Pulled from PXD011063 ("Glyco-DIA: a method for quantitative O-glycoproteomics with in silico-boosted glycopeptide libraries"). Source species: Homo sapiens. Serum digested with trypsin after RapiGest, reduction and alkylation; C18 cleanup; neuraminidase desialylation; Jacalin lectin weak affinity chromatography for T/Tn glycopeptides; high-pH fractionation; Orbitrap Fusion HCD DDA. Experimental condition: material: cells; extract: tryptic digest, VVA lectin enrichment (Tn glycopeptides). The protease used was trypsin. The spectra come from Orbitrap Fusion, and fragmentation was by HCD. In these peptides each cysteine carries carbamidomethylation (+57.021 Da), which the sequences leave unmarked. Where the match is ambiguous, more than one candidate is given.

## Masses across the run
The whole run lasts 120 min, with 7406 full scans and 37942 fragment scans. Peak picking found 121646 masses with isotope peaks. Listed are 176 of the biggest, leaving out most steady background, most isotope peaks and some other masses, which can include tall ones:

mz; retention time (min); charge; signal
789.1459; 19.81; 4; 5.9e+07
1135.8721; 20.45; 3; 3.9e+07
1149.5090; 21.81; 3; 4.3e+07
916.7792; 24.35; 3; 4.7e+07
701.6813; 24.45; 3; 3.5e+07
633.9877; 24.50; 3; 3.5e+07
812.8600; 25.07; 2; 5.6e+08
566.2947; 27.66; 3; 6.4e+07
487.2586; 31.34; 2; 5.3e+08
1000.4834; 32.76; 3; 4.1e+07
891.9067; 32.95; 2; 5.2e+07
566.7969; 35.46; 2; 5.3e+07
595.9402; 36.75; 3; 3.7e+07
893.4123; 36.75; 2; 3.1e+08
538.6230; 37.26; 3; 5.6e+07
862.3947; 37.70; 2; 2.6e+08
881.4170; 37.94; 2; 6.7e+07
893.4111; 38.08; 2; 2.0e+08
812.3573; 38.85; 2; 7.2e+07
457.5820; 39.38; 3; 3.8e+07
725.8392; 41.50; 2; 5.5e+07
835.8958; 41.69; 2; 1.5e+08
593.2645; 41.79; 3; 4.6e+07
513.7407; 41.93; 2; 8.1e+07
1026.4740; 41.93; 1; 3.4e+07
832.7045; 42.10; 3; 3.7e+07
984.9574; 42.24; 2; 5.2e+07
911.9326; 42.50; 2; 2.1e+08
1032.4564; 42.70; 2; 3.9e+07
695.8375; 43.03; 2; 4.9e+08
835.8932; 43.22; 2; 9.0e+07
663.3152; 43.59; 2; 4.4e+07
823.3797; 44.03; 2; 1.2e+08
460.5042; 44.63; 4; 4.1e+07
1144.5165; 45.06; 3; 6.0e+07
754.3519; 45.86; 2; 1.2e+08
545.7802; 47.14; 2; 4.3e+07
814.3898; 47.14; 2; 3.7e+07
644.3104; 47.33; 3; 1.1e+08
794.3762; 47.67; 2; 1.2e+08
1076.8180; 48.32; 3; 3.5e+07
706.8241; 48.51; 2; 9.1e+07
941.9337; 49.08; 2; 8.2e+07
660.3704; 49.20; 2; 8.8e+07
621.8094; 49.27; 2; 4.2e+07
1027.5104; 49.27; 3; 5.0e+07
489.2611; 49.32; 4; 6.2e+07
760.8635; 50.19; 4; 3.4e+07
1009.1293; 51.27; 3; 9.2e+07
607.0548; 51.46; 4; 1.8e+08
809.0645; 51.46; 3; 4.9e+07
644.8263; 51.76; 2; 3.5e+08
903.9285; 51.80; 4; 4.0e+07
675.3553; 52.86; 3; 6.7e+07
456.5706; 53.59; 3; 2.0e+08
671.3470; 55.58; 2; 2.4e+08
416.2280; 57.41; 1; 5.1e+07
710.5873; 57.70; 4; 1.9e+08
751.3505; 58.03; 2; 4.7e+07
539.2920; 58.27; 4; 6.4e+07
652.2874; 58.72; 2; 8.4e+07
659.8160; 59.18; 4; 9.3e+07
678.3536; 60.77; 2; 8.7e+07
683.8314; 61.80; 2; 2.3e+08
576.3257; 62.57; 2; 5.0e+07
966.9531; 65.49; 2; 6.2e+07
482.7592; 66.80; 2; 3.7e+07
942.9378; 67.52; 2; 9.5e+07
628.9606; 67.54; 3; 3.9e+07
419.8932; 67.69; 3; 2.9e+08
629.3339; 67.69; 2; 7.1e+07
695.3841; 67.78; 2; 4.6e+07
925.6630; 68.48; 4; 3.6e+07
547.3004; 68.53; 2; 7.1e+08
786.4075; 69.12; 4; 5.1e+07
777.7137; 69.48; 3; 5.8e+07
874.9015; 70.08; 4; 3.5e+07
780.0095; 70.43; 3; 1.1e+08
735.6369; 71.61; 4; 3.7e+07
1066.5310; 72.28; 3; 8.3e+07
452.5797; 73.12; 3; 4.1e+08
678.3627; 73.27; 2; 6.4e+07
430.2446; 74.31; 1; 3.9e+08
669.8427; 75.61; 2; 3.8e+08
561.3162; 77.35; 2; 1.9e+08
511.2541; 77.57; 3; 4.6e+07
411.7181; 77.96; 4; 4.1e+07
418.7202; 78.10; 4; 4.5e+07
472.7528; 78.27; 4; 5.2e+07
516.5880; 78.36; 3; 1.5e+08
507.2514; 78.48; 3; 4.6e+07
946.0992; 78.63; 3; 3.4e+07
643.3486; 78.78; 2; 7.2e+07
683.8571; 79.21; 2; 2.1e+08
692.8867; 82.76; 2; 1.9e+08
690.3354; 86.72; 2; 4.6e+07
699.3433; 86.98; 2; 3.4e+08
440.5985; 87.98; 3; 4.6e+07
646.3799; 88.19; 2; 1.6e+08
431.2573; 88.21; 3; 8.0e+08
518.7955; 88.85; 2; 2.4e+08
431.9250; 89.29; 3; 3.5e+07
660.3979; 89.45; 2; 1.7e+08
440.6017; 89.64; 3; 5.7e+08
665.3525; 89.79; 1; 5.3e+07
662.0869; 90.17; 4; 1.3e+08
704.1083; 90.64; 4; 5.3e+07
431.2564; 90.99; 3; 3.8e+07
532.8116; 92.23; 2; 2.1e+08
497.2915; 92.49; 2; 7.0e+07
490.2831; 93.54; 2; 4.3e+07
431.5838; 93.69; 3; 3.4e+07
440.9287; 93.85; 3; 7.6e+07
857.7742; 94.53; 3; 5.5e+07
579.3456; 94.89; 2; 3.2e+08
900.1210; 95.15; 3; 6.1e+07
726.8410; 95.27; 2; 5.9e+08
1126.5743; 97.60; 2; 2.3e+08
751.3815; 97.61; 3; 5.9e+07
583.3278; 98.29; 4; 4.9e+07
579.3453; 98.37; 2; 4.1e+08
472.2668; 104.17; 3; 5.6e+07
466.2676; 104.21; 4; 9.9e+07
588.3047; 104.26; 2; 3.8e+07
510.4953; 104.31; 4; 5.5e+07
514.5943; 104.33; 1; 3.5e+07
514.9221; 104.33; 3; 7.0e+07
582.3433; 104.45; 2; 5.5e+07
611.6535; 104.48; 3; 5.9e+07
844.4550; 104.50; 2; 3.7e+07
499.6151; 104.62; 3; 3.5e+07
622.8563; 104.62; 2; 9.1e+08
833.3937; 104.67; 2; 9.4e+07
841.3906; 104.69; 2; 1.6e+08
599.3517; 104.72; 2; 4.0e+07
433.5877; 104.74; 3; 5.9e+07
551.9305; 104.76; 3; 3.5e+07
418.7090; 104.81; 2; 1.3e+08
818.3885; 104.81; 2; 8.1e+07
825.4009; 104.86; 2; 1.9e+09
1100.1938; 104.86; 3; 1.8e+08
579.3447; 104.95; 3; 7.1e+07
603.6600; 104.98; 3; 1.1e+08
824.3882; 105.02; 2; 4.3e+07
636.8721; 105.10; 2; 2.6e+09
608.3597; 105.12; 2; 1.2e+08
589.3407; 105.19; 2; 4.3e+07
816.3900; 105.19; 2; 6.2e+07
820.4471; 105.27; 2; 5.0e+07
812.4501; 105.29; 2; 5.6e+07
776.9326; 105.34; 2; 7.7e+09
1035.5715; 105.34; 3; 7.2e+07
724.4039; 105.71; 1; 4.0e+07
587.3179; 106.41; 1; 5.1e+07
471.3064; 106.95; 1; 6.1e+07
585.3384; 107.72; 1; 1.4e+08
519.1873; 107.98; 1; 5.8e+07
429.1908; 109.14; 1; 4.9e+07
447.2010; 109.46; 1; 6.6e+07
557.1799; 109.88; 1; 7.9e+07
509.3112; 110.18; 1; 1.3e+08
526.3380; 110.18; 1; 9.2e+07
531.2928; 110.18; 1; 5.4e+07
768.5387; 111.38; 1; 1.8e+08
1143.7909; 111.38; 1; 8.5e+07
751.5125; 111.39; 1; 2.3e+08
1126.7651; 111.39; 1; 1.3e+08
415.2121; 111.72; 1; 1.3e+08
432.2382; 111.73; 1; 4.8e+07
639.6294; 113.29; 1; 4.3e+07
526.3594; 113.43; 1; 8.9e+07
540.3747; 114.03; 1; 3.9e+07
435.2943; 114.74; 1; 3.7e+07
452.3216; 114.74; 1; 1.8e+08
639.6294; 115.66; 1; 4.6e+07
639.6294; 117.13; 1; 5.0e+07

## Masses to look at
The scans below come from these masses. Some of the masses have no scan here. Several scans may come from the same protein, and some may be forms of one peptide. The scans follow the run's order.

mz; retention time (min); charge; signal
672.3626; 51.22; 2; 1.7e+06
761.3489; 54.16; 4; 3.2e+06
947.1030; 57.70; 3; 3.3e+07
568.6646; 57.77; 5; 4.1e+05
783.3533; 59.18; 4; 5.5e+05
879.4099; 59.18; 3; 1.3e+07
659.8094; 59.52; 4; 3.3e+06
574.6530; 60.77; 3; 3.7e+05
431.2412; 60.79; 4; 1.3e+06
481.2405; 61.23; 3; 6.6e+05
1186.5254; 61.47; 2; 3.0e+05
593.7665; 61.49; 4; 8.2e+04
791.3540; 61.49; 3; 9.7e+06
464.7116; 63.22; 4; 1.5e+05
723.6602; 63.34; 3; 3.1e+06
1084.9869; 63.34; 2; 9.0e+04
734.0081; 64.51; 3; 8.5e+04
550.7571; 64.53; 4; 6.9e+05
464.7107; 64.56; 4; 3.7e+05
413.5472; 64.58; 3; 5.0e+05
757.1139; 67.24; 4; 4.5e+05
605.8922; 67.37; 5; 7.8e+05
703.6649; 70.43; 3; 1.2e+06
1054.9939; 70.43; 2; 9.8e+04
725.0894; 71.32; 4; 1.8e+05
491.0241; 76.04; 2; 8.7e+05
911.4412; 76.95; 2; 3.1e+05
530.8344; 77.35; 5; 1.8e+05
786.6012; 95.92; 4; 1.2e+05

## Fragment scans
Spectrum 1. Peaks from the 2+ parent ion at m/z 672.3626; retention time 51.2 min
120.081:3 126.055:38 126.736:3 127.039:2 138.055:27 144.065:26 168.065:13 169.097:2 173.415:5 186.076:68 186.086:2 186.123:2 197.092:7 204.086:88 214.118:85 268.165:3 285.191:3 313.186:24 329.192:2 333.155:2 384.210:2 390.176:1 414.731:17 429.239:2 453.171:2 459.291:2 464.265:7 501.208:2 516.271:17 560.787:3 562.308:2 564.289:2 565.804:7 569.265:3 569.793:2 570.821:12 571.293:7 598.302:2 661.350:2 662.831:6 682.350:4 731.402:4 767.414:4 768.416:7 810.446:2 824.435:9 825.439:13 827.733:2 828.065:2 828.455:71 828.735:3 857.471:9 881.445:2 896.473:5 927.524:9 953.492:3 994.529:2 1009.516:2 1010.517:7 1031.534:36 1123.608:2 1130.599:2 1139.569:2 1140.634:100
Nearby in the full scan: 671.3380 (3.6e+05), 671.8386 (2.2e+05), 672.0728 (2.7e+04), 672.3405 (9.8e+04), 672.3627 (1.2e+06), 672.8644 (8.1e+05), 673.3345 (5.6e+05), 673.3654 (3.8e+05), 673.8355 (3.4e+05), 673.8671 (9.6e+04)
Ranked matches:
1. VNVPGS(O-HexNAc1)QAQLK [probable]
Protein: Nucleobindin-1 (NUCB1, Q02818)
Peak labels: 1140.634 [Y0]; 204.086 [oxonium HexNAc]; 214.118 [b2]; 828.455 [y8]; 186.076 [oxonium HexNAc-H2O]; 138.055 [oxonium HexNAc fragment]; 144.065 [oxonium HexNAc fragment]; 313.186 [b3]; 414.731 [y8++]; 168.065 [oxonium HexNAc-2H2O]; 570.821 [Y0++]; 927.524 [y9]; 197.092 [b2-NH3]; 464.265 [y9++]; 731.402 [y7]; 682.350 [b7]; 569.265 [internal PGSQAQ]; 285.191 [a3]; 459.291 [y4]; 186.123 [a2]; 994.529 [b10]; 881.445 [b9]; 810.446 [y8-H2O]

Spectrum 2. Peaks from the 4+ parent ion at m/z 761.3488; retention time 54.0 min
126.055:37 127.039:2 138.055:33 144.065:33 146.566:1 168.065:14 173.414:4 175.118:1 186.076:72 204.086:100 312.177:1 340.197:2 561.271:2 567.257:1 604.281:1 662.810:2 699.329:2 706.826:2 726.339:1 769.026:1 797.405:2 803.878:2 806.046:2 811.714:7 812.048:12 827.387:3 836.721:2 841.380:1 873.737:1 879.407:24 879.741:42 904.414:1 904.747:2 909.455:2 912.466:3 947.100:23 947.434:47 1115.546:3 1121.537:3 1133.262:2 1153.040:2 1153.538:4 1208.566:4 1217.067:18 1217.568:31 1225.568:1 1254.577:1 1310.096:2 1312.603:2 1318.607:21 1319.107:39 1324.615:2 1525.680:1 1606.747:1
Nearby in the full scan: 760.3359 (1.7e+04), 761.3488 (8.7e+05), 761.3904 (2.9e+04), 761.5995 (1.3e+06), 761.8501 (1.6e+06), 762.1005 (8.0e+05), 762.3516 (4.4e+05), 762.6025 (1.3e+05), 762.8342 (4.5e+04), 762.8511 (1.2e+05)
Ranked matches: unknown

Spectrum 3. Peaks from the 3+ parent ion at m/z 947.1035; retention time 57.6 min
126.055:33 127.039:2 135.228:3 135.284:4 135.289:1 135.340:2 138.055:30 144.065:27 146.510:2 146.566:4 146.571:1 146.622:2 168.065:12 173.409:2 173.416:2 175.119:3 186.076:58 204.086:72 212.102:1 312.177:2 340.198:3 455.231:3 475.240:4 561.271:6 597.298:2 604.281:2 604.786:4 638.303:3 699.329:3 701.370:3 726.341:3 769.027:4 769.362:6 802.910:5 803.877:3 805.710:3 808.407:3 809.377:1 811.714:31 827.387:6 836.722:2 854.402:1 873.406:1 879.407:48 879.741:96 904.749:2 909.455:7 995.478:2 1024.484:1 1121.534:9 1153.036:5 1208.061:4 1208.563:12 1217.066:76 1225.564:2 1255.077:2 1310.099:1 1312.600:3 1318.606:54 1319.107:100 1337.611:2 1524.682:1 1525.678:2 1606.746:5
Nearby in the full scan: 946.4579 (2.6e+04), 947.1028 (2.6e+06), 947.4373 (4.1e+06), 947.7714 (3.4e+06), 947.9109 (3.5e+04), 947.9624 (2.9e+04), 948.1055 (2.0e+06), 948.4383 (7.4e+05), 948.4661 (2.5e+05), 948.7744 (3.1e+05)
Ranked matches:
1. GAPNKEETPATESPDTGLYYHR and O-linked sugar of composition HexNAc2 (+406.159 Da), position not fixed by the fragments [probable]
Protein: Nucleobindin-1 (NUCB1, Q02818)
Peak labels: 1319.107 [Y1++ isotope]; 879.741 [Y1+++ isotope]; 1217.066 [Y0++]; 204.086 [oxonium HexNAc]; 186.076 [oxonium HexNAc-H2O]; 1318.606 [Y1++]; 879.407 [Y1+++]; 811.714 [Y0+++]; 138.055 [oxonium HexNAc fragment]; 144.065 [oxonium HexNAc fragment]; 168.065 [oxonium HexNAc-2H2O]; 1208.563 [y10]; 1121.534 [y9]; 909.455 [y7]; 769.362 [y20+++ isotope]; 561.271 [y9++]; 827.387 [b8]; 1153.036 [y20++]; 1606.746 [y14]; 769.027 [y20+++]; 604.786 [y10++]; 475.240 [y3]; 638.303 [y4]; 455.231 [y7++]; 803.877 [y14++]; 1312.600 [b13]; 175.119 [y1]; 808.407 [y6]; 340.198 [internal PNK]; 699.329 [internal PNKEET]; 726.341 [b7]; 1225.564 [b12]; 312.177 [y2]; 597.298 [b6]; 1525.678 [b15 isotope]; 604.281 [b12-H2O++]; 1337.611 [y11]; 995.478 [b10]; 1524.682 [b15]; 809.377 [b8-H2O]; 1024.484 [y8]; 212.102 [internal PN]; 854.402 [y15++]

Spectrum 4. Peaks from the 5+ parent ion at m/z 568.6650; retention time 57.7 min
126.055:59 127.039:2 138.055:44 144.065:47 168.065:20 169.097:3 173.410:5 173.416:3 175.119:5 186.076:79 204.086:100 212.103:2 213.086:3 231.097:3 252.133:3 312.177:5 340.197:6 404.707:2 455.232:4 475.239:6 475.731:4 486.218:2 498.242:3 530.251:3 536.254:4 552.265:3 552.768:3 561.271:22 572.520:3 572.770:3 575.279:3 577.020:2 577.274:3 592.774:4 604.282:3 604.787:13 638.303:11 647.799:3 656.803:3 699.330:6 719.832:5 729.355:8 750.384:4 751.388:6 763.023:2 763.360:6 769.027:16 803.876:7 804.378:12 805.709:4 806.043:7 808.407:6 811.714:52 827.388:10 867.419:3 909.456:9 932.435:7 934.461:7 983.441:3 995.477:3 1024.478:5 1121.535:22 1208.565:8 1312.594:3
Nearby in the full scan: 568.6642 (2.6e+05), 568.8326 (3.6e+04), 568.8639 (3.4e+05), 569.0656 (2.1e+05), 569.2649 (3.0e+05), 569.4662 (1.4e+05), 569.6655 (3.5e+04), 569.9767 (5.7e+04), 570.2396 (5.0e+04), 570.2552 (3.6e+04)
Ranked matches:
1. GAPNKEETPATESPDTGLYYHR with O-linked sugar of composition HexNAc2 (+406.159 Da); the site is not settled [probable]
Protein: Nucleobindin-1 (NUCB1, Q02818)
Peak labels: 204.086 [oxonium HexNAc]; 186.076 [oxonium HexNAc-H2O]; 811.714 [Y0+++]; 144.065 [oxonium HexNAc fragment]; 138.055 [oxonium HexNAc fragment]; 561.271 [y9++]; 1121.535 [y9]; 168.065 [oxonium HexNAc-2H2O]; 769.027 [y20+++]; 604.787 [y10++]; 804.378 [y14++ isotope]; 638.303 [y4]; 827.388 [b8]; 909.456 [y7]; 1208.565 [y10]; 803.876 [y14++]; 808.407 [y6]; 340.197 [internal PNK]; 699.330 [internal PNKEET]; 475.239 [y3]; 751.388 [y5]; 175.119 [y1]; 312.177 [y2]; 719.832 [y12++]; 1024.478 [y8]; 455.232 [y7++]; 536.254 [y14+++]; 604.282 [b12-H2O++]; 213.086 [internal PD]; 656.803 [b13++]; 1312.594 [b13]; 231.097 [internal ET]; 577.274 [internal LYYH]; 983.441 [y17++]; 995.477 [b10]; 647.799 [b13-H2O++]; 498.242 [b10++]; 169.097 [internal AP]; 552.768 [y9-H2O++ isotope]; 552.265 [y9-H2O++]; 212.103 [internal PN]; 486.218 [internal PATES]; 404.707 [y6++]

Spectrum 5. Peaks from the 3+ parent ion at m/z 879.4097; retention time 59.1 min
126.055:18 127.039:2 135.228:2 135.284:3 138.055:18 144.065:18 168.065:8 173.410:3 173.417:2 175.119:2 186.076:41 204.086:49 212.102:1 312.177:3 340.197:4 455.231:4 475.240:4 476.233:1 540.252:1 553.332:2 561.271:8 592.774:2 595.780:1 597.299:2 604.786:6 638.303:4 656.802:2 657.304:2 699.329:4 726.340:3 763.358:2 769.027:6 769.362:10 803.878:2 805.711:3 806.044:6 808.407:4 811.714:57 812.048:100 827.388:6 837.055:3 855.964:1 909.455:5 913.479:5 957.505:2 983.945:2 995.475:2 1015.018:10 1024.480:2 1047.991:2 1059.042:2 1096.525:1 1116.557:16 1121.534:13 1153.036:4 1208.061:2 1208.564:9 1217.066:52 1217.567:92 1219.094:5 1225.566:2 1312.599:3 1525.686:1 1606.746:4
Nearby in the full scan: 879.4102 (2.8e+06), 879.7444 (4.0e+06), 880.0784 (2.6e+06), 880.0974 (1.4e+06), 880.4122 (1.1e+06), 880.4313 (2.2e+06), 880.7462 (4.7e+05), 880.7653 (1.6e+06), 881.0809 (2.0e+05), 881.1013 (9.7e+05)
Ranked matches:
1. GAPNKEETPATESPDTGLYYHR + O-linked sugar of composition HexNAc1 (+203.079 Da) (site open) [probable]
Protein: Nucleobindin-1 (NUCB1, Q02818)
Peak labels: 812.048 [Y0+++ isotope]; 1217.567 [Y0++ isotope]; 811.714 [Y0+++]; 1217.066 [Y0++]; 204.086 [oxonium HexNAc]; 186.076 [oxonium HexNAc-H2O]; 138.055 [oxonium HexNAc fragment]; 144.065 [oxonium HexNAc fragment]; 1121.534 [y9]; 769.362 [y20+++ isotope]; 1208.564 [y10]; 561.271 [y9++]; 168.065 [oxonium HexNAc-2H2O]; 827.388 [b8]; 769.027 [y20+++]; 604.786 [y10++]; 909.455 [y7]; 1153.036 [y20++]; 638.303 [y4]; 340.197 [internal PNK]; 455.231 [y7++]; 699.329 [internal PNKEET]; 1606.746 [y14]; 808.407 [y6]; 475.240 [y3]; 1312.599 [b13]; 312.177 [y2]; 726.340 [b7]; 175.119 [y1]; 803.878 [y14++]; 657.304 [b13++ isotope]; 597.299 [b6]; 1225.566 [b12]; 1024.480 [y8]; 995.475 [b10]; 656.802 [b13++]; 212.102 [internal PN]; 540.252 [b11-NH3++]; 595.780 [y10-H2O++]; 1096.525 [b11]

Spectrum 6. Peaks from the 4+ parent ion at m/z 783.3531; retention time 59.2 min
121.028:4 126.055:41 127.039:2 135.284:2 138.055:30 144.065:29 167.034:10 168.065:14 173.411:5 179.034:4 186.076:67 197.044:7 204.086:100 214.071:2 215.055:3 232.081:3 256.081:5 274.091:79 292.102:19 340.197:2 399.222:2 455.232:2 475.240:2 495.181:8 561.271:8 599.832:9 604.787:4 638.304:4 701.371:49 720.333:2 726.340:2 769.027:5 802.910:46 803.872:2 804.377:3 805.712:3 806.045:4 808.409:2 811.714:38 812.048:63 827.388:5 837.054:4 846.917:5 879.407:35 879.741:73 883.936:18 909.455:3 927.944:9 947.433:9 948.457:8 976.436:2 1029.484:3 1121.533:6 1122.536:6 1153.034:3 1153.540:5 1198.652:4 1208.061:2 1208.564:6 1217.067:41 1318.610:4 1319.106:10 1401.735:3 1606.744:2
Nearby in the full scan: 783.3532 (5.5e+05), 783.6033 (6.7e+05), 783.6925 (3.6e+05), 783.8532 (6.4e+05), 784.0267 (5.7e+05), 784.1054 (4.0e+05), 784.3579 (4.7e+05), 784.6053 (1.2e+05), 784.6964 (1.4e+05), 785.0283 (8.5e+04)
Ranked matches:
1. GAPNKEETPATESPDTGLYYHR with O-linked sugar of composition HexNAc2NeuAc1 (+697.254 Da); the site is not settled [probable]
Protein: Nucleobindin-1 (NUCB1, Q02818)
Peak labels: 204.086 [oxonium HexNAc]; 274.091 [oxonium NeuAc-H2O]; 879.741 [Y1+++ isotope]; 186.076 [oxonium HexNAc-H2O]; 812.048 [Y0+++ isotope]; 1217.067 [Y0++]; 811.714 [Y0+++]; 879.407 [Y1+++]; 138.055 [oxonium HexNAc fragment]; 144.065 [oxonium HexNAc fragment]; 292.102 [oxonium NeuAc]; 168.065 [oxonium HexNAc-2H2O]; 1319.106 [Y1++ isotope]; 561.271 [y9++]; 1208.564 [y10]; 1122.536 [y9 isotope]; 1121.533 [y9]; 769.027 [y20+++]; 1153.540 [y20++ isotope]; 827.388 [b8]; 638.304 [y4]; 604.787 [y10++]; 1318.610 [Y1++]; 909.455 [y7]; 1153.034 [y20++]; 804.377 [y14++ isotope]; 808.409 [y6]; 1606.744 [y14]; 475.240 [y3]; 455.232 [y7++]; 803.872 [y14++]; 340.197 [internal PNK]; 726.340 [b7]

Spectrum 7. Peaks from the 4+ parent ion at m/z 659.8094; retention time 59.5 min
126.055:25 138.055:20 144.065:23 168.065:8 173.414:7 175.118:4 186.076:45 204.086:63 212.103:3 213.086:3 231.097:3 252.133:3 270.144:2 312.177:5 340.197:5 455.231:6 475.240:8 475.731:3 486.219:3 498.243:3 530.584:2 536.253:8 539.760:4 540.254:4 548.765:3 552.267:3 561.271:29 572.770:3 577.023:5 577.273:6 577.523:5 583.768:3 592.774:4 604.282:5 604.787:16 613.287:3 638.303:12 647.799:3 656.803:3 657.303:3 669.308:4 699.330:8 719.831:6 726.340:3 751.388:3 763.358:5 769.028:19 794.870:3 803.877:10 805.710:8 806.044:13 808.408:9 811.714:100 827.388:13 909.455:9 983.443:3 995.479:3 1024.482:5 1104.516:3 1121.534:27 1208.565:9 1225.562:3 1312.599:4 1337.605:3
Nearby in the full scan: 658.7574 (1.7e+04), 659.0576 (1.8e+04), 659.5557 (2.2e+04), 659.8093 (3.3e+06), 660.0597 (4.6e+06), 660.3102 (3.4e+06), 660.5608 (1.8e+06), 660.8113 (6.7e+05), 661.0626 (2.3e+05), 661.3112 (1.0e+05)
Ranked matches:
1. GAPNKEETPATESPDTGLYYHR plus O-linked sugar of composition HexNAc1 (+203.079 Da), site not determined [probable]
Protein: Nucleobindin-1 (NUCB1, Q02818)
Peak labels: 811.714 [Y0+++]; 204.086 [oxonium HexNAc]; 186.076 [oxonium HexNAc-H2O]; 561.271 [y9++]; 1121.534 [y9]; 144.065 [oxonium HexNAc fragment]; 138.055 [oxonium HexNAc fragment]; 769.028 [y20+++]; 604.787 [y10++]; 827.388 [b8]; 638.303 [y4]; 803.877 [y14++]; 808.408 [y6]; 1208.565 [y10]; 909.455 [y7]; 699.330 [internal PNKEET]; 536.253 [y14+++]; 475.240 [y3]; 168.065 [oxonium HexNAc-2H2O]; 455.231 [y7++]; 577.273 [internal LYYH]; 719.831 [y12++]; 1024.482 [y8]; 312.177 [y2]; 604.282 [b12-H2O++]; 340.197 [internal PNK]; 577.023 [y20++++]; 175.118 [y1]; 1312.599 [b13]; 669.308 [y11++]; 539.760 [b11-H2O++]; 540.254 [b11-NH3++]; 751.388 [y5]; 995.479 [b10]; 726.340 [b7]; 647.799 [b13-H2O++]; 794.870 [y14-H2O++]; 657.303 [b13++ isotope]; 552.267 [y9-H2O++]; 231.097 [internal ET]; 498.243 [b10++]; 213.086 [internal PD]; 212.103 [internal PN]; 548.765 [b11++]; 1225.562 [b12]; 983.443 [y17++]; 613.287 [b12++]; 656.803 [b13++]; 486.219 [internal PATES]; 1337.605 [y11]; 1104.516 [y19++]; 270.144 [y6+++]

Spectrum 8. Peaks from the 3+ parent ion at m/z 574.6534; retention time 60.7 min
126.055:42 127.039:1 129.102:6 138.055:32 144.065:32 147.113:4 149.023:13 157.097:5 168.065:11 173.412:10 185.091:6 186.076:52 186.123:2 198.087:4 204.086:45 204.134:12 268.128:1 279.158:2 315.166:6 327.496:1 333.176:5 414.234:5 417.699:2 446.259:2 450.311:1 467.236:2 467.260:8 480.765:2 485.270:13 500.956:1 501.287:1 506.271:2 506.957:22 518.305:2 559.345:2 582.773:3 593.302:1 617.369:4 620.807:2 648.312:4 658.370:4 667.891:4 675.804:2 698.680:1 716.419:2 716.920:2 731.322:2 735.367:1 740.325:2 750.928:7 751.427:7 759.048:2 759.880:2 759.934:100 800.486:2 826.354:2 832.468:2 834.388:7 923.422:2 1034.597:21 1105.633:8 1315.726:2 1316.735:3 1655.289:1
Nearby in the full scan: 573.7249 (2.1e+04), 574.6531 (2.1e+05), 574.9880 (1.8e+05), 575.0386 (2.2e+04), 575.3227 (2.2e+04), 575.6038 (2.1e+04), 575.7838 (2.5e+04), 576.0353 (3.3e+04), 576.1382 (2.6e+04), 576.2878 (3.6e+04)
Ranked matches:
1. SPTKAPHLQLIEGK with O-linked sugar of composition HexNAc1 (+203.079 Da) (unlocalised) [probable]
Protein: Band 4.1-like protein 2 (EPB41L2, O43491)
Peak labels: 759.934 [Y0++]; 186.076 [oxonium HexNAc-H2O]; 204.086 [oxonium HexNAc]; 144.065 [oxonium HexNAc fragment]; 138.055 [oxonium HexNAc fragment]; 506.957 [Y0+++]; 1034.597 [y9]; 485.270 [b5]; 204.134 [y2]; 168.065 [oxonium HexNAc-2H2O]; 1105.633 [y10]; 467.260 [b5-H2O]; 129.102 [y1-H2O]; 315.166 [y3-H2O]; 185.091 [b2]; 157.097 [a2]; 414.234 [b4]; 333.176 [y3]; 658.370 [b12++]; 667.891 [y12++]; 617.369 [y11++]; 147.113 [y1]; 800.486 [y7]; 832.468 [b8]; 186.123 [y2-H2O]; 559.345 [y5]; 716.920 [y13++ isotope]; 446.259 [y4]; 480.765 [b9++]; 716.419 [y13++]; 1315.726 [b12]; 268.128 [b3-H2O]

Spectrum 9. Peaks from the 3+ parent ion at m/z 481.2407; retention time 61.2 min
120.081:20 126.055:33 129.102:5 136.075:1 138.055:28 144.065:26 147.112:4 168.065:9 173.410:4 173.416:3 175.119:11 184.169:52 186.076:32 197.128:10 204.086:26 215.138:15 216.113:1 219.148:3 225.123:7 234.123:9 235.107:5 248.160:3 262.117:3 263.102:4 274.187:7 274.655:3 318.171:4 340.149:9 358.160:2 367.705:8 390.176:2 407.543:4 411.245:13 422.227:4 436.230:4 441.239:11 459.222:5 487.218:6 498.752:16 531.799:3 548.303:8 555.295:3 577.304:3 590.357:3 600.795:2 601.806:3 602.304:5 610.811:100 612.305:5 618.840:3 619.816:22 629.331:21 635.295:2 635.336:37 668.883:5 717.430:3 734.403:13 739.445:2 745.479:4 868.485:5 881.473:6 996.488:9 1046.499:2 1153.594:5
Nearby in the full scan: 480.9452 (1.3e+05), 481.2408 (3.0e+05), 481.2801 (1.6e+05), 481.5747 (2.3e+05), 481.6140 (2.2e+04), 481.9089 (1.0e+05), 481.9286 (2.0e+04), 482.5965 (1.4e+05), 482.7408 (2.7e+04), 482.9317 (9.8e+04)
Ranked matches:
1. ELDFVS(O-HexNAc1)HHVR [probable]
Protein: Nucleobindin-1 (NUCB1, Q02818)
Peak labels: 635.336 [y5]; 186.076 [oxonium HexNAc-H2O]; 138.055 [oxonium HexNAc fragment]; 204.086 [oxonium HexNAc]; 144.065 [oxonium HexNAc fragment]; 619.816 [Y0++]; 120.081 [Imm-F]; 498.752 [y8++]; 215.138 [a2]; 411.245 [y3]; 734.403 [y6]; 441.239 [y7++]; 175.119 [y1]; 340.149 [b3-H2O]; 168.065 [oxonium HexNAc-2H2O]; 548.303 [y4]; 367.705 [y6++]; 225.123 [b2-H2O]; 274.187 [y2]; 487.218 [b4-H2O]; 881.473 [y7]; 235.107 [internal DF-CO]; 318.171 [y5++]; 263.102 [internal DF]; 555.295 [y9++]; 274.655 [y4++]; 358.160 [b3]; 1046.499 [b9-H2O]

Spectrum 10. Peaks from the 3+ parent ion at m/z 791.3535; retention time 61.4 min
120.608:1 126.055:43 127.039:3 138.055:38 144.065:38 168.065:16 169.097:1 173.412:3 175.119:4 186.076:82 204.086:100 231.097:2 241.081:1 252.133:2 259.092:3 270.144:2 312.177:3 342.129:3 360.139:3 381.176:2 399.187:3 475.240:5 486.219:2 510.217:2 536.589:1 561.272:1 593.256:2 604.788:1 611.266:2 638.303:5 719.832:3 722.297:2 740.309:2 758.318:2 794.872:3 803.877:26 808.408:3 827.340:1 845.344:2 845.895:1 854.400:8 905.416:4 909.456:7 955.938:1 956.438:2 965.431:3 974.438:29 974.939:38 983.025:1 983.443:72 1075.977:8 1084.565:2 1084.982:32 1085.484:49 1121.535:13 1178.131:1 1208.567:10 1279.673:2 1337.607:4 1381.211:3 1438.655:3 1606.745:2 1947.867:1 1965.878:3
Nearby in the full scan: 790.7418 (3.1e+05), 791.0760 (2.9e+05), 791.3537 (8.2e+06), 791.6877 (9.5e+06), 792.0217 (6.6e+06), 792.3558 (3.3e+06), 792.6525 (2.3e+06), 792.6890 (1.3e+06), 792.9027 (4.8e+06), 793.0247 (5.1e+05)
Ranked matches:
1. EETPATESPDTGLYYHR, carrying O-linked sugar of composition HexNAc2 (+406.159 Da) at an undetermined site [probable]
Protein: Nucleobindin-1 (NUCB1, Q02818)
Peak labels: 204.086 [oxonium HexNAc]; 186.076 [oxonium HexNAc-H2O]; 983.443 [Y0++]; 1085.484 [Y1++ isotope]; 144.065 [oxonium HexNAc fragment]; 138.055 [oxonium HexNAc fragment]; 1084.982 [Y1++]; 803.877 [y14++]; 168.065 [oxonium HexNAc-2H2O]; 1121.535 [y9]; 1208.567 [y10]; 854.400 [y15++]; 909.456 [y7]; 475.240 [y3]; 638.303 [y4]; 175.119 [y1]; 1337.607 [y11]; 342.129 [b3-H2O]; 794.872 [y14-H2O++]; 312.177 [y2]; 1438.655 [y12]; 719.832 [y12++]; 808.408 [y6]; 399.187 [internal ETPA]; 259.092 [b2]; 1965.878 [Y0]; 360.139 [b3]; 1606.745 [y14]; 231.097 [a2]; 270.144 [internal TPA]; 611.266 [b6-H2O]; 486.219 [internal PATES]; 252.133 [internal TPA-H2O]; 845.344 [b8]; 758.318 [b7]; 740.309 [b7-H2O]; 510.217 [b5-H2O]; 241.081 [b2-H2O]; 169.097 [internal PA]; 827.340 [b8-H2O]; 561.272 [y9++]; 604.788 [y10++]

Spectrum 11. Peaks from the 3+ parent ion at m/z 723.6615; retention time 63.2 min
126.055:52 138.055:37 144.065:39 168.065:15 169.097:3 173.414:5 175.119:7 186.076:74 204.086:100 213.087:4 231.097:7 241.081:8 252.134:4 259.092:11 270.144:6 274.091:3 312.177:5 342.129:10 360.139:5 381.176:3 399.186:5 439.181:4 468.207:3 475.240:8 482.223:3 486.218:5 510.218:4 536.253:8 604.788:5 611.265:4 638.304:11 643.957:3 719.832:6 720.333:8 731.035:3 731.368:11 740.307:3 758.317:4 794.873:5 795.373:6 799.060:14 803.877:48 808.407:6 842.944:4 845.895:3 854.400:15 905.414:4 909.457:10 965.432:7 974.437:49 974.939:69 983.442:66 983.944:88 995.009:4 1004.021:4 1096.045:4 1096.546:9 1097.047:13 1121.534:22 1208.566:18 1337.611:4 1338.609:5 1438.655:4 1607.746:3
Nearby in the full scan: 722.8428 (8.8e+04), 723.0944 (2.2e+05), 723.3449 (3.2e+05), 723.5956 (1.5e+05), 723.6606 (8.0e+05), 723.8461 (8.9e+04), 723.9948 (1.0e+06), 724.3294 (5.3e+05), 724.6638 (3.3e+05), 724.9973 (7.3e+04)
Ranked matches:
1. EETPATESPDTGLYYHR with O-linked sugar of composition HexNAc1 (+203.079 Da); the site is not settled [probable]
Protein: Nucleobindin-1 (NUCB1, Q02818)
Peak labels: 204.086 [oxonium HexNAc]; 983.944 [Y0++ isotope]; 186.076 [oxonium HexNAc-H2O]; 983.442 [Y0++]; 803.877 [y14++]; 144.065 [oxonium HexNAc fragment]; 138.055 [oxonium HexNAc fragment]; 1121.534 [y9]; 1208.566 [y10]; 168.065 [oxonium HexNAc-2H2O]; 854.400 [y15++]; 259.092 [b2]; 638.304 [y4]; 909.457 [y7]; 342.129 [b3-H2O]; 475.240 [y3]; 536.253 [y14+++]; 720.333 [y12++ isotope]; 241.081 [b2-H2O]; 231.097 [a2]; 175.119 [y1]; 808.407 [y6]; 795.373 [y14-H2O++ isotope]; 719.832 [y12++]; 270.144 [internal TPA]; 312.177 [y2]; 399.186 [internal ETPA]; 604.788 [y10++]; 486.218 [internal PATES]; 794.873 [y14-H2O++]; 360.139 [b3]; 1338.609 [y11 isotope]; 1438.655 [y12]; 510.218 [b5-H2O]; 252.134 [internal TPA-H2O]; 1337.611 [y11]; 213.087 [internal PD]; 611.265 [b6-H2O]; 758.317 [b7]; 439.181 [b4-H2O]; 169.097 [internal PA]; 740.307 [b7-H2O]

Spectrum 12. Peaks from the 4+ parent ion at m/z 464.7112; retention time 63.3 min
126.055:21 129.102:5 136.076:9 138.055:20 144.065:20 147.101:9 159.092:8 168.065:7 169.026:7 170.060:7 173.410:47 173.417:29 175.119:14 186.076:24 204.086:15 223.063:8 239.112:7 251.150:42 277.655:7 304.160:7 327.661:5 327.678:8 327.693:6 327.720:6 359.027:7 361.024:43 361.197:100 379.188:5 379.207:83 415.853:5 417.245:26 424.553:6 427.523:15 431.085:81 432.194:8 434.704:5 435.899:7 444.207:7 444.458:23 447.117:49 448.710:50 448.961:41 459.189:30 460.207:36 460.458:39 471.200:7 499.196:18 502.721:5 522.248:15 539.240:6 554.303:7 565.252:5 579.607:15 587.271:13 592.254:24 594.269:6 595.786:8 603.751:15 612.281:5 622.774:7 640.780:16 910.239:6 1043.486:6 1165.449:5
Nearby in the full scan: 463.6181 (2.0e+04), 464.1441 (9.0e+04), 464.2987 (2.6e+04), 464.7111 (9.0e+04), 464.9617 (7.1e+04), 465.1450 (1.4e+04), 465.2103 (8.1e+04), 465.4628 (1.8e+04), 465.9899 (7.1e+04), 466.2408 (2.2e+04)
Ranked matches:
1. HTEMIHNYM(ox)EHLER [confident]
Protein: C-Jun-amino-terminal kinase-interacting protein 4 (SPAG9, O60271)
Peak labels: 448.710 [precursor-CH4SO++++]; 448.961 [precursor-CH4SO++++ isotope]; 460.458 [precursor-NH3++++]; 460.207 [precursor-H2O++++]; 417.245 [y3]; 499.196 [b4]; 175.119 [y1]; 136.076 [Imm-Y]; 432.194 [b7++]; 471.200 [a4]; 239.112 [b2]; 304.160 [y2]; 277.655 [y4++]; 622.774 [y9++]; 554.303 [y4]; 594.269 [b5-H2O]; 1043.486 [y8-CH4SO]; 612.281 [b5]

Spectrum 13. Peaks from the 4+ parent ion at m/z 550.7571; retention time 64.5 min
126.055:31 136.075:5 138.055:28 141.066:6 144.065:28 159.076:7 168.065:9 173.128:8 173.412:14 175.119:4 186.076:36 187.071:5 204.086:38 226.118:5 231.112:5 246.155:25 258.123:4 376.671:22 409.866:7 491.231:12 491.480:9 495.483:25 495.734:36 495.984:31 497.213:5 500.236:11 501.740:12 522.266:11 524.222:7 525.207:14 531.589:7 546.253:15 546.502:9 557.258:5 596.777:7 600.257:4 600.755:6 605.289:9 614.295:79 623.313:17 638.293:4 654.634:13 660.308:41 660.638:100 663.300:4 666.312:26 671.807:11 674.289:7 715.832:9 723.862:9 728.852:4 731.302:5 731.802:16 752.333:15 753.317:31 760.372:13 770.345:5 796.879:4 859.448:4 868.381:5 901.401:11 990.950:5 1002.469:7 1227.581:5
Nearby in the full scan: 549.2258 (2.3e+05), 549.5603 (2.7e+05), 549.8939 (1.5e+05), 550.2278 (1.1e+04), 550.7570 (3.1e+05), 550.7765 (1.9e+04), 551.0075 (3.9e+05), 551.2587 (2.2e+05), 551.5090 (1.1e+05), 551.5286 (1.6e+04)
Ranked matches:
1. QFEHLDPQNQHT(O-HexNAc1)FEAR [probable]
Protein: Nucleobindin-1 (NUCB1, Q02818)
Peak labels: 614.295 [y10++]; 204.086 [oxonium HexNAc]; 186.076 [oxonium HexNAc-H2O]; 753.317 [b6-NH3]; 144.065 [oxonium HexNAc fragment]; 138.055 [oxonium HexNAc fragment]; 666.312 [Y0+++]; 246.155 [y2]; 376.671 [b6-H2O++]; 623.313 [y5]; 546.253 [b9-H2O++]; 752.333 [b6-H2O]; 525.207 [b4-NH3]; 760.372 [y6]; 501.740 [y8++]; 671.807 [y11++]; 522.266 [y4]; 605.289 [y10-H2O++]; 168.065 [oxonium HexNAc-2H2O]; 524.222 [b4-H2O]; 409.866 [y10+++]; 1002.469 [y8]; 531.589 [y13+++]; 1227.581 [y10]; 226.118 [internal PQ]; 770.345 [b6]; 557.258 [y9-NH3++]; 663.300 [y11-NH3++]; 175.119 [y1]; 796.879 [y13++]; 258.123 [b2-H2O]; 638.293 [b5-NH3]

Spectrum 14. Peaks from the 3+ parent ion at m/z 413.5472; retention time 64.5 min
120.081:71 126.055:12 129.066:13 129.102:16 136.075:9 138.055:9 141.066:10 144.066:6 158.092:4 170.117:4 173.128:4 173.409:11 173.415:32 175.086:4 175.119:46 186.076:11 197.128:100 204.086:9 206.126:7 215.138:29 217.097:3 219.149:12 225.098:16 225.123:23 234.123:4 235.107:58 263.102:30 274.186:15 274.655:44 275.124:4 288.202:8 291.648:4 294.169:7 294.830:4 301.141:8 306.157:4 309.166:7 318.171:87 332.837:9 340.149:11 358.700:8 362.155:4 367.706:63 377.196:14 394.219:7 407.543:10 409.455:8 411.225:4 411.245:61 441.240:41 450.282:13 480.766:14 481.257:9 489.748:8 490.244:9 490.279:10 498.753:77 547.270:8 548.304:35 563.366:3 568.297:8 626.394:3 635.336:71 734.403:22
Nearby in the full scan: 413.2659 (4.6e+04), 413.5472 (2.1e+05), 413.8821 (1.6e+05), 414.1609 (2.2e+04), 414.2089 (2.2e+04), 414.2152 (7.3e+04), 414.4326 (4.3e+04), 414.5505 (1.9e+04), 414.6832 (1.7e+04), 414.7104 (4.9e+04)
Ranked matches:
1. ELDFVSHHVR [confident]
Protein: Nucleobindin-1 (NUCB1, Q02818)
Peak labels: 318.171 [y5++]; 498.753 [y8++]; 120.081 [Imm-F]; 635.336 [y5]; 367.706 [y6++]; 411.245 [y3]; 235.107 [internal DF-CO]; 175.119 [y1]; 274.655 [y4++]; 441.240 [y7++]; 548.304 [y4]; 263.102 [internal DF]; 215.138 [a2]; 225.123 [b2-H2O]; 734.403 [y6]; 225.098 [internal SH]; 274.186 [y2]; 340.149 [b3-H2O]; 407.543 [precursor-H2O+++]; 490.244 [y8-NH3++]; 332.837 [y8+++]; 489.748 [y8-H2O++]; 358.700 [y6-H2O++]; 206.126 [y3++]; 309.166 [y5-H2O++]; 394.219 [y3-NH3]; 275.124 [internal HH]; 158.092 [y1-NH3]; 362.155 [internal SHH]

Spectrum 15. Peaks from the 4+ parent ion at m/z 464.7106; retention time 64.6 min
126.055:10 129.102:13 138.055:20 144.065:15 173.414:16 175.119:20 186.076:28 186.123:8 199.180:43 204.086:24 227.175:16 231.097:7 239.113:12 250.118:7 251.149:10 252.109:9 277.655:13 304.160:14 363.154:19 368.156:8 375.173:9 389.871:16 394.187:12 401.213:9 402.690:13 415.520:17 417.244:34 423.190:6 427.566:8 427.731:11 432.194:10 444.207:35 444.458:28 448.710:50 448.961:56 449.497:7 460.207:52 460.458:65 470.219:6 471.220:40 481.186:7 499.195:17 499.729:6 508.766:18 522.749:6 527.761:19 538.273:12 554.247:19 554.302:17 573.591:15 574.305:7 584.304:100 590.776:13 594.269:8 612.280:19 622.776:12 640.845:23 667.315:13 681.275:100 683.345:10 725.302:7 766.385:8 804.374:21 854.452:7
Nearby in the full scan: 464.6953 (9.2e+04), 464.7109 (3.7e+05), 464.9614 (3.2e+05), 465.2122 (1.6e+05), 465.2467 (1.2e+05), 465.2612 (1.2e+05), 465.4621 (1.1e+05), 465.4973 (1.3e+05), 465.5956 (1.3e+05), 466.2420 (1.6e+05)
The same precursor as scan 12. The peaks in common include scan 12's b5, b7++, y1, y2, y3, y4, y4++ and y9++.
Ranked matches:
1. HTEMIHNYM(ox)EHLER [confident]
Protein: C-Jun-amino-terminal kinase-interacting protein 4 (SPAG9, O60271)
Peak labels: 460.458 [precursor-NH3++++]; 448.961 [precursor-CH4SO++++ isotope]; 460.207 [precursor-H2O++++]; 448.710 [precursor-CH4SO++++]; 417.244 [y3]; 175.119 [y1]; 612.280 [b5]; 554.247 [y8++]; 554.302 [y4]; 499.195 [b4]; 415.520 [y9+++]; 573.591 [y13+++]; 304.160 [y2]; 590.776 [y9-CH4SO++]; 277.655 [y4++]; 239.113 [b2]; 622.776 [y9++]; 432.194 [b7++]; 683.345 [y5]; 375.173 [b6++]; 594.269 [b5-H2O]; 368.156 [b3]; 766.385 [y6-CH4SO]; 481.186 [b4-H2O]; 423.190 [b7-H2O++]

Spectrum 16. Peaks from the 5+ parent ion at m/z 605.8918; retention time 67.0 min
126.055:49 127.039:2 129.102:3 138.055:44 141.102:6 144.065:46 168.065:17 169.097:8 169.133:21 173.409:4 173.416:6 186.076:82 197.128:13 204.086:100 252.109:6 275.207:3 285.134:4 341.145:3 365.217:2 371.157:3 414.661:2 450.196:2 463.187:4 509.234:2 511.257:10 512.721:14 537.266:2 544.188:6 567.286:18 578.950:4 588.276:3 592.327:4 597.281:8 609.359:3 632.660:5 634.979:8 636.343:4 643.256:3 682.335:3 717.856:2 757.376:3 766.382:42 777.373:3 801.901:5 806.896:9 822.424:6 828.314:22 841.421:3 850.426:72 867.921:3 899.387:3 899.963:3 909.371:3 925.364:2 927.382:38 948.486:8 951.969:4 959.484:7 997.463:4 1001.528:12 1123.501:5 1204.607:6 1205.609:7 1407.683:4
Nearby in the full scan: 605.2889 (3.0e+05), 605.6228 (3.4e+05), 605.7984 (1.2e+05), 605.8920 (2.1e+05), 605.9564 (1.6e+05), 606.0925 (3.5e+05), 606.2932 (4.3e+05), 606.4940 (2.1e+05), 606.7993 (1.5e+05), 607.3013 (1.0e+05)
Ranked matches: unknown

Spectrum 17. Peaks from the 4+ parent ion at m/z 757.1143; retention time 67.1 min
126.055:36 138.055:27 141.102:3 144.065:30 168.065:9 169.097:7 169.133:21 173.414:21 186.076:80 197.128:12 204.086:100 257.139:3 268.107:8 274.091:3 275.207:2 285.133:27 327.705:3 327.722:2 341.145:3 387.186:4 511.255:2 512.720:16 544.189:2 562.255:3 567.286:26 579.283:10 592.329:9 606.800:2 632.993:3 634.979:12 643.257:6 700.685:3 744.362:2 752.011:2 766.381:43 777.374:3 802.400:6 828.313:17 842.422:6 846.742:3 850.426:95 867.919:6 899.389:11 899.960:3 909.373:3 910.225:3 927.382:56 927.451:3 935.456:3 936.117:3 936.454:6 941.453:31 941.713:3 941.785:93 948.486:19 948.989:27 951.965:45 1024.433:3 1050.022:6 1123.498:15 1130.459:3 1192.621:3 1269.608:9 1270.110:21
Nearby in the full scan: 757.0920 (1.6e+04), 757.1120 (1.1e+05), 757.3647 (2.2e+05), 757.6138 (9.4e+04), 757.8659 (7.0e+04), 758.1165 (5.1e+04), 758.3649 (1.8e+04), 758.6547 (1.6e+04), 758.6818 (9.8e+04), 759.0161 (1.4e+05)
Ranked matches: no peptide assigned

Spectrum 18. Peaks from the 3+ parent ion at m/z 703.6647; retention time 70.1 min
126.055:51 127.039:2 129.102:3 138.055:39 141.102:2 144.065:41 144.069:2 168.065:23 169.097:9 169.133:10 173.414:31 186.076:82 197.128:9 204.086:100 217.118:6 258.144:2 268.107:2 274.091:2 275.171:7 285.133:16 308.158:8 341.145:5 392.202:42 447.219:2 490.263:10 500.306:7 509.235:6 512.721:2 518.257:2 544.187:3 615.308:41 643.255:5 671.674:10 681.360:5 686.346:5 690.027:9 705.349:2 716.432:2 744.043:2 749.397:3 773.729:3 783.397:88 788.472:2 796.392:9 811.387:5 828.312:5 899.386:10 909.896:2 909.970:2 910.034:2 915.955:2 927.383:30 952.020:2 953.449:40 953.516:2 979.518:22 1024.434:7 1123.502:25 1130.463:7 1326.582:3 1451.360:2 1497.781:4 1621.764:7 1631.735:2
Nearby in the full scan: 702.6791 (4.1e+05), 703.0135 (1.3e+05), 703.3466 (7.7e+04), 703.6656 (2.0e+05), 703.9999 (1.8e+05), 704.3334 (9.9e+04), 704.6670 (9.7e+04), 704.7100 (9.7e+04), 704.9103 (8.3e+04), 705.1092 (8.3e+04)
Ranked matches:
1. FHPDT(O-HexNAc1)DDVPVPAPAGDQK [probable]
Protein: Nucleobindin-1 (NUCB1, Q02818)
Peak labels: 204.086 [oxonium HexNAc]; 783.397 [y8]; 186.076 [oxonium HexNAc-H2O]; 392.202 [y8++]; 615.308 [y6]; 144.065 [oxonium HexNAc fragment]; 953.449 [Y0++]; 138.055 [oxonium HexNAc fragment]; 927.383 [b8]; 1123.502 [b10]; 168.065 [oxonium HexNAc-2H2O]; 979.518 [y10]; 285.133 [b2]; 490.263 [y10++]; 169.133 [internal VP-CO]; 899.386 [a8]; 197.128 [internal VP]; 169.097 [internal PA]; 308.158 [y6++]; 1621.764 [y16]; 1024.434 [b9]; 275.171 [y2]; 509.235 [internal PAPAGD]; 686.346 [y7]; 643.255 [internal PDTDDV]; 828.312 [b7]; 341.145 [internal PAGD]; 811.387 [y16++]; 544.187 [internal PDTDD]; 129.102 [y1-H2O]; 447.219 [y4]; 141.102 [internal PA-CO]; 512.721 [b9++]; 258.144 [y2-NH3]; 1631.735 [b16]; 518.257 [y5]; 705.349 [y14++]

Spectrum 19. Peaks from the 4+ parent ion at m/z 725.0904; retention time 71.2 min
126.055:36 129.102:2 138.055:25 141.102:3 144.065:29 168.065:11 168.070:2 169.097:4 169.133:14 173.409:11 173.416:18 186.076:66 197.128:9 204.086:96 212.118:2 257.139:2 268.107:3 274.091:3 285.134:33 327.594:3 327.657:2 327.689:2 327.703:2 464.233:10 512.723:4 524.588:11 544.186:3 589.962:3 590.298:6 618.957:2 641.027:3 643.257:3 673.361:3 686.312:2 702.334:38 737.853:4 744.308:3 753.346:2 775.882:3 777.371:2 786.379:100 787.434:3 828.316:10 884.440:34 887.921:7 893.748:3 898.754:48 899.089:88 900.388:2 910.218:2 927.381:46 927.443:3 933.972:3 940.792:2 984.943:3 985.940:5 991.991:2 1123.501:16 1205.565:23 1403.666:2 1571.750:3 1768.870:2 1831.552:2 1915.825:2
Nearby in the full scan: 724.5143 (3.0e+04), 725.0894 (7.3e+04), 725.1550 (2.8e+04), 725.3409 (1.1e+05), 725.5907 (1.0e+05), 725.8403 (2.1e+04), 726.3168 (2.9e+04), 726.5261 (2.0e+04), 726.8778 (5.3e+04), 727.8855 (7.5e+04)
Ranked matches: unassigned

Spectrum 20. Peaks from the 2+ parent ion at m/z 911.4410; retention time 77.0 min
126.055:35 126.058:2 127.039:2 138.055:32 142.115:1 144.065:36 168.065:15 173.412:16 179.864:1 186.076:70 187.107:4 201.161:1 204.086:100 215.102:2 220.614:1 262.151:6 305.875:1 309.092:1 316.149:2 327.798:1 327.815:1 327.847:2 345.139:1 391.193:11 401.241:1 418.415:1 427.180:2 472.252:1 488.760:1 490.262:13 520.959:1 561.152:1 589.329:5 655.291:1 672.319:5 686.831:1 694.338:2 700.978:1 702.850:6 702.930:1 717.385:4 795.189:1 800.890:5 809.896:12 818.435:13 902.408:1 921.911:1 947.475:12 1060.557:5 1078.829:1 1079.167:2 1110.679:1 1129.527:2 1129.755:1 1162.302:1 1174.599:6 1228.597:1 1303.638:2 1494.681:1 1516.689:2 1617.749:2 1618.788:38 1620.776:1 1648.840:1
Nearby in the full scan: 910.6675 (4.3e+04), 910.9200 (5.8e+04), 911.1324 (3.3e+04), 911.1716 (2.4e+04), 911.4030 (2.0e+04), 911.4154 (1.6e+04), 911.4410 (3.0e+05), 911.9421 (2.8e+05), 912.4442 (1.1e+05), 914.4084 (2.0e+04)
Ranked matches:
1. DVTENLETQVVESR plus O-linked sugar of composition HexNAc1 (+203.079 Da), site not determined [probable]
Protein: Cyclic AMP-responsive element-binding protein 3-like protein 4 (CREB3L4, Q8TEY5)
Peak labels: 204.086 [oxonium HexNAc]; 186.076 [oxonium HexNAc-H2O]; 1618.788 [Y0]; 144.065 [oxonium HexNAc fragment]; 138.055 [oxonium HexNAc fragment]; 168.065 [oxonium HexNAc-2H2O]; 490.262 [y4]; 818.435 [y7]; 947.475 [y8]; 809.896 [Y0++]; 391.193 [y3]; 702.850 [y12++]; 1174.599 [y10]; 262.151 [y2]; 1060.557 [y9]; 589.329 [y5]; 672.319 [b6]; 717.385 [y6]; 187.107 [a2]; 215.102 [b2]; 1303.638 [y11]; 1129.527 [b10]; 316.149 [b3]; 427.180 [b4-H2O]; 694.338 [y12-NH3++]; 345.139 [internal TEN]; 1228.597 [b11]; 902.408 [b8]; 655.291 [b6-NH3]; 472.252 [y4-H2O]

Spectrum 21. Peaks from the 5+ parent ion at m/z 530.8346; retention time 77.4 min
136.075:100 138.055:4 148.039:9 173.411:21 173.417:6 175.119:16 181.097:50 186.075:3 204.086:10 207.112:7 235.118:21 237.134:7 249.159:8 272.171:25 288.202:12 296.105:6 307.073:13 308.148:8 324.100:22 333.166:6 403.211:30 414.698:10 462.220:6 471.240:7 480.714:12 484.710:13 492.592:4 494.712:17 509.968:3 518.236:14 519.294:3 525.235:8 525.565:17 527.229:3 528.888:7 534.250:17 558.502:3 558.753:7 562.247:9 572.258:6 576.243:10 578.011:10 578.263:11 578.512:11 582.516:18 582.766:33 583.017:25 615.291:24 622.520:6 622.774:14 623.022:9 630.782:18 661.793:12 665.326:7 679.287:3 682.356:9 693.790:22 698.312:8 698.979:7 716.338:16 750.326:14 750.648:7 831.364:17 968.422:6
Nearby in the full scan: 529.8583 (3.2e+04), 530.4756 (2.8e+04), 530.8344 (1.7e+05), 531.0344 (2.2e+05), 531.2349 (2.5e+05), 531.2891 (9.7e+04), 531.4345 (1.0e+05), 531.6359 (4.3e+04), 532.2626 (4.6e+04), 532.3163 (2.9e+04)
Ranked matches:
1. YCPHHVGHYLGM(ox)DVHDTPDMPR [confident]
Protein: Xaa-Pro aminopeptidase 3 (XPNPEP3, Q9NQH7)
Peak labels: 136.075 [Imm-Y]; 403.211 [y3]; 272.171 [y2]; 615.291 [y5]; 324.100 [b2]; 693.790 [y12++]; 235.118 [internal PH]; 494.712 [b8++]; 534.250 [y9++]; 831.364 [y7]; 175.119 [y1]; 716.338 [y6]; 750.326 [y13++]; 518.236 [y4]; 484.710 [y8++]; 661.793 [y12-CH4SO++]; 576.243 [b9++]; 308.148 [y5++]; 698.312 [y18+++]; 237.134 [internal HV]; 665.326 [internal PHHVGH]; 296.105 [a2]; 968.422 [y8]; 527.229 [precursor-H2O^5]; 679.287 [b17+++]

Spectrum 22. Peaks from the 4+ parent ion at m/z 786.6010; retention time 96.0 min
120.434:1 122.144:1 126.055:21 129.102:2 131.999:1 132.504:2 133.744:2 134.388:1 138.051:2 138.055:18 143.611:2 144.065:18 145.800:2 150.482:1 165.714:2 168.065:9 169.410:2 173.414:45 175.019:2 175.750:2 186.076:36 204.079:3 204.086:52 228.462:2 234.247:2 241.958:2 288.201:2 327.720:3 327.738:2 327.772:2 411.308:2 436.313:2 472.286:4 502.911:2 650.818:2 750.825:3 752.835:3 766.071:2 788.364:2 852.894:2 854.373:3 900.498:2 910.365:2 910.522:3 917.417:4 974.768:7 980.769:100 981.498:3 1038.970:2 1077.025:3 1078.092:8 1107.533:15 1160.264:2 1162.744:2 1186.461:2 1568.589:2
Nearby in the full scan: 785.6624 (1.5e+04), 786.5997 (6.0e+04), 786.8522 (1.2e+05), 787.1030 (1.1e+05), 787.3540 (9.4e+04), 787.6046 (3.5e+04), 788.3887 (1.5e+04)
Ranked matches: unidentified

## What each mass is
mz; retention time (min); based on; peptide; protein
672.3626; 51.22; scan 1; VNVPGS(O-HexNAc1)QAQLK; NUCB1
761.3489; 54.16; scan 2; unassigned; -
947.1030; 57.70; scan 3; GAPNKEETPATESPDTGLYYHR with O-linked sugar of composition HexNAc2 (+406.159 Da) (unlocalised); NUCB1
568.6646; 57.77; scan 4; GAPNKEETPATESPDTGLYYHR, carrying O-linked sugar of composition HexNAc2 (+406.159 Da) at an undetermined site; NUCB1
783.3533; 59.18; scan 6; GAPNKEETPATESPDTGLYYHR with O-linked sugar of composition HexNAc2NeuAc1 (+697.254 Da) (unlocalised); NUCB1
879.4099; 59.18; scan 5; GAPNKEETPATESPDTGLYYHR and O-linked sugar of composition HexNAc1 (+203.079 Da), position not fixed by the fragments; NUCB1
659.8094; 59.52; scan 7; GAPNKEETPATESPDTGLYYHR with O-linked sugar of composition HexNAc1 (+203.079 Da); the site is not settled; NUCB1
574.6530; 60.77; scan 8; SPTKAPHLQLIEGK plus O-linked sugar of composition HexNAc1 (+203.079 Da), site not determined; EPB41L2
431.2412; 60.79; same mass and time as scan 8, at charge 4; SPTKAPHLQLIEGK + O-linked sugar of composition HexNAc1 (+203.079 Da) (site open); EPB41L2
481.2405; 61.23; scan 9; ELDFVS(O-HexNAc1)HHVR; NUCB1
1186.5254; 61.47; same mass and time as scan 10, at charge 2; EETPATESPDTGLYYHR, carrying O-linked sugar of composition HexNAc2 (+406.159 Da) at an undetermined site; NUCB1
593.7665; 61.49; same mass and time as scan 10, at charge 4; EETPATESPDTGLYYHR with O-linked sugar of composition HexNAc2 (+406.159 Da) (unlocalised); NUCB1
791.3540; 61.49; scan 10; EETPATESPDTGLYYHR with O-linked sugar of composition HexNAc2 (+406.159 Da); the site is not settled; NUCB1
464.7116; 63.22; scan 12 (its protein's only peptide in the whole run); HTEMIHNYM(ox)EHLER; SPAG9 (rests on one peptide)
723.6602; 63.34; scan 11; EETPATESPDTGLYYHR plus O-linked sugar of composition HexNAc1 (+203.079 Da), site not determined; NUCB1
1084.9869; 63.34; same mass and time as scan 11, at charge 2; EETPATESPDTGLYYHR + O-linked sugar of composition HexNAc1 (+203.079 Da) (site open); NUCB1
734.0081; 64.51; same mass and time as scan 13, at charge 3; QFEHLDPQNQHT(O-HexNAc1)FEAR; NUCB1
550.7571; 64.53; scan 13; QFEHLDPQNQHT(O-HexNAc1)FEAR; NUCB1
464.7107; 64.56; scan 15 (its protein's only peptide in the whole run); HTEMIHNYM(ox)EHLER; SPAG9 (rests on one peptide)
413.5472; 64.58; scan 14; ELDFVSHHVR; NUCB1
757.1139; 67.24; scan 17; unassigned; -
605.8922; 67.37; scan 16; unassigned; -
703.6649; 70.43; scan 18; FHPDT(O-HexNAc1)DDVPVPAPAGDQK; NUCB1
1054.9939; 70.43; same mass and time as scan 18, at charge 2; FHPDT(O-HexNAc1)DDVPVPAPAGDQK; NUCB1
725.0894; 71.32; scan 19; unassigned; -
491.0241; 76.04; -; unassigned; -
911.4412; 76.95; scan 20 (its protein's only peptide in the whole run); DVTENLETQVVESR plus O-linked sugar of composition HexNAc1 (+203.079 Da), site not determined; CREB3L4 (rests on one peptide)
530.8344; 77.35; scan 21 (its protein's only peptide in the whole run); YCPHHVGHYLGM(ox)DVHDTPDMPR; XPNPEP3 (rests on one peptide)
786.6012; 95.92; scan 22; unassigned; -

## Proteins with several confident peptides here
- Scans 1, 3, 4, 5, 6, 7, 9, 10, 11, 13, 14 and 18: 6 peptides of Nucleobindin-1 (NUCB1, Q02818). These scans cover residues 32-53, 88-97, 137-152, 219-229 and 422-439 of its 461 residues.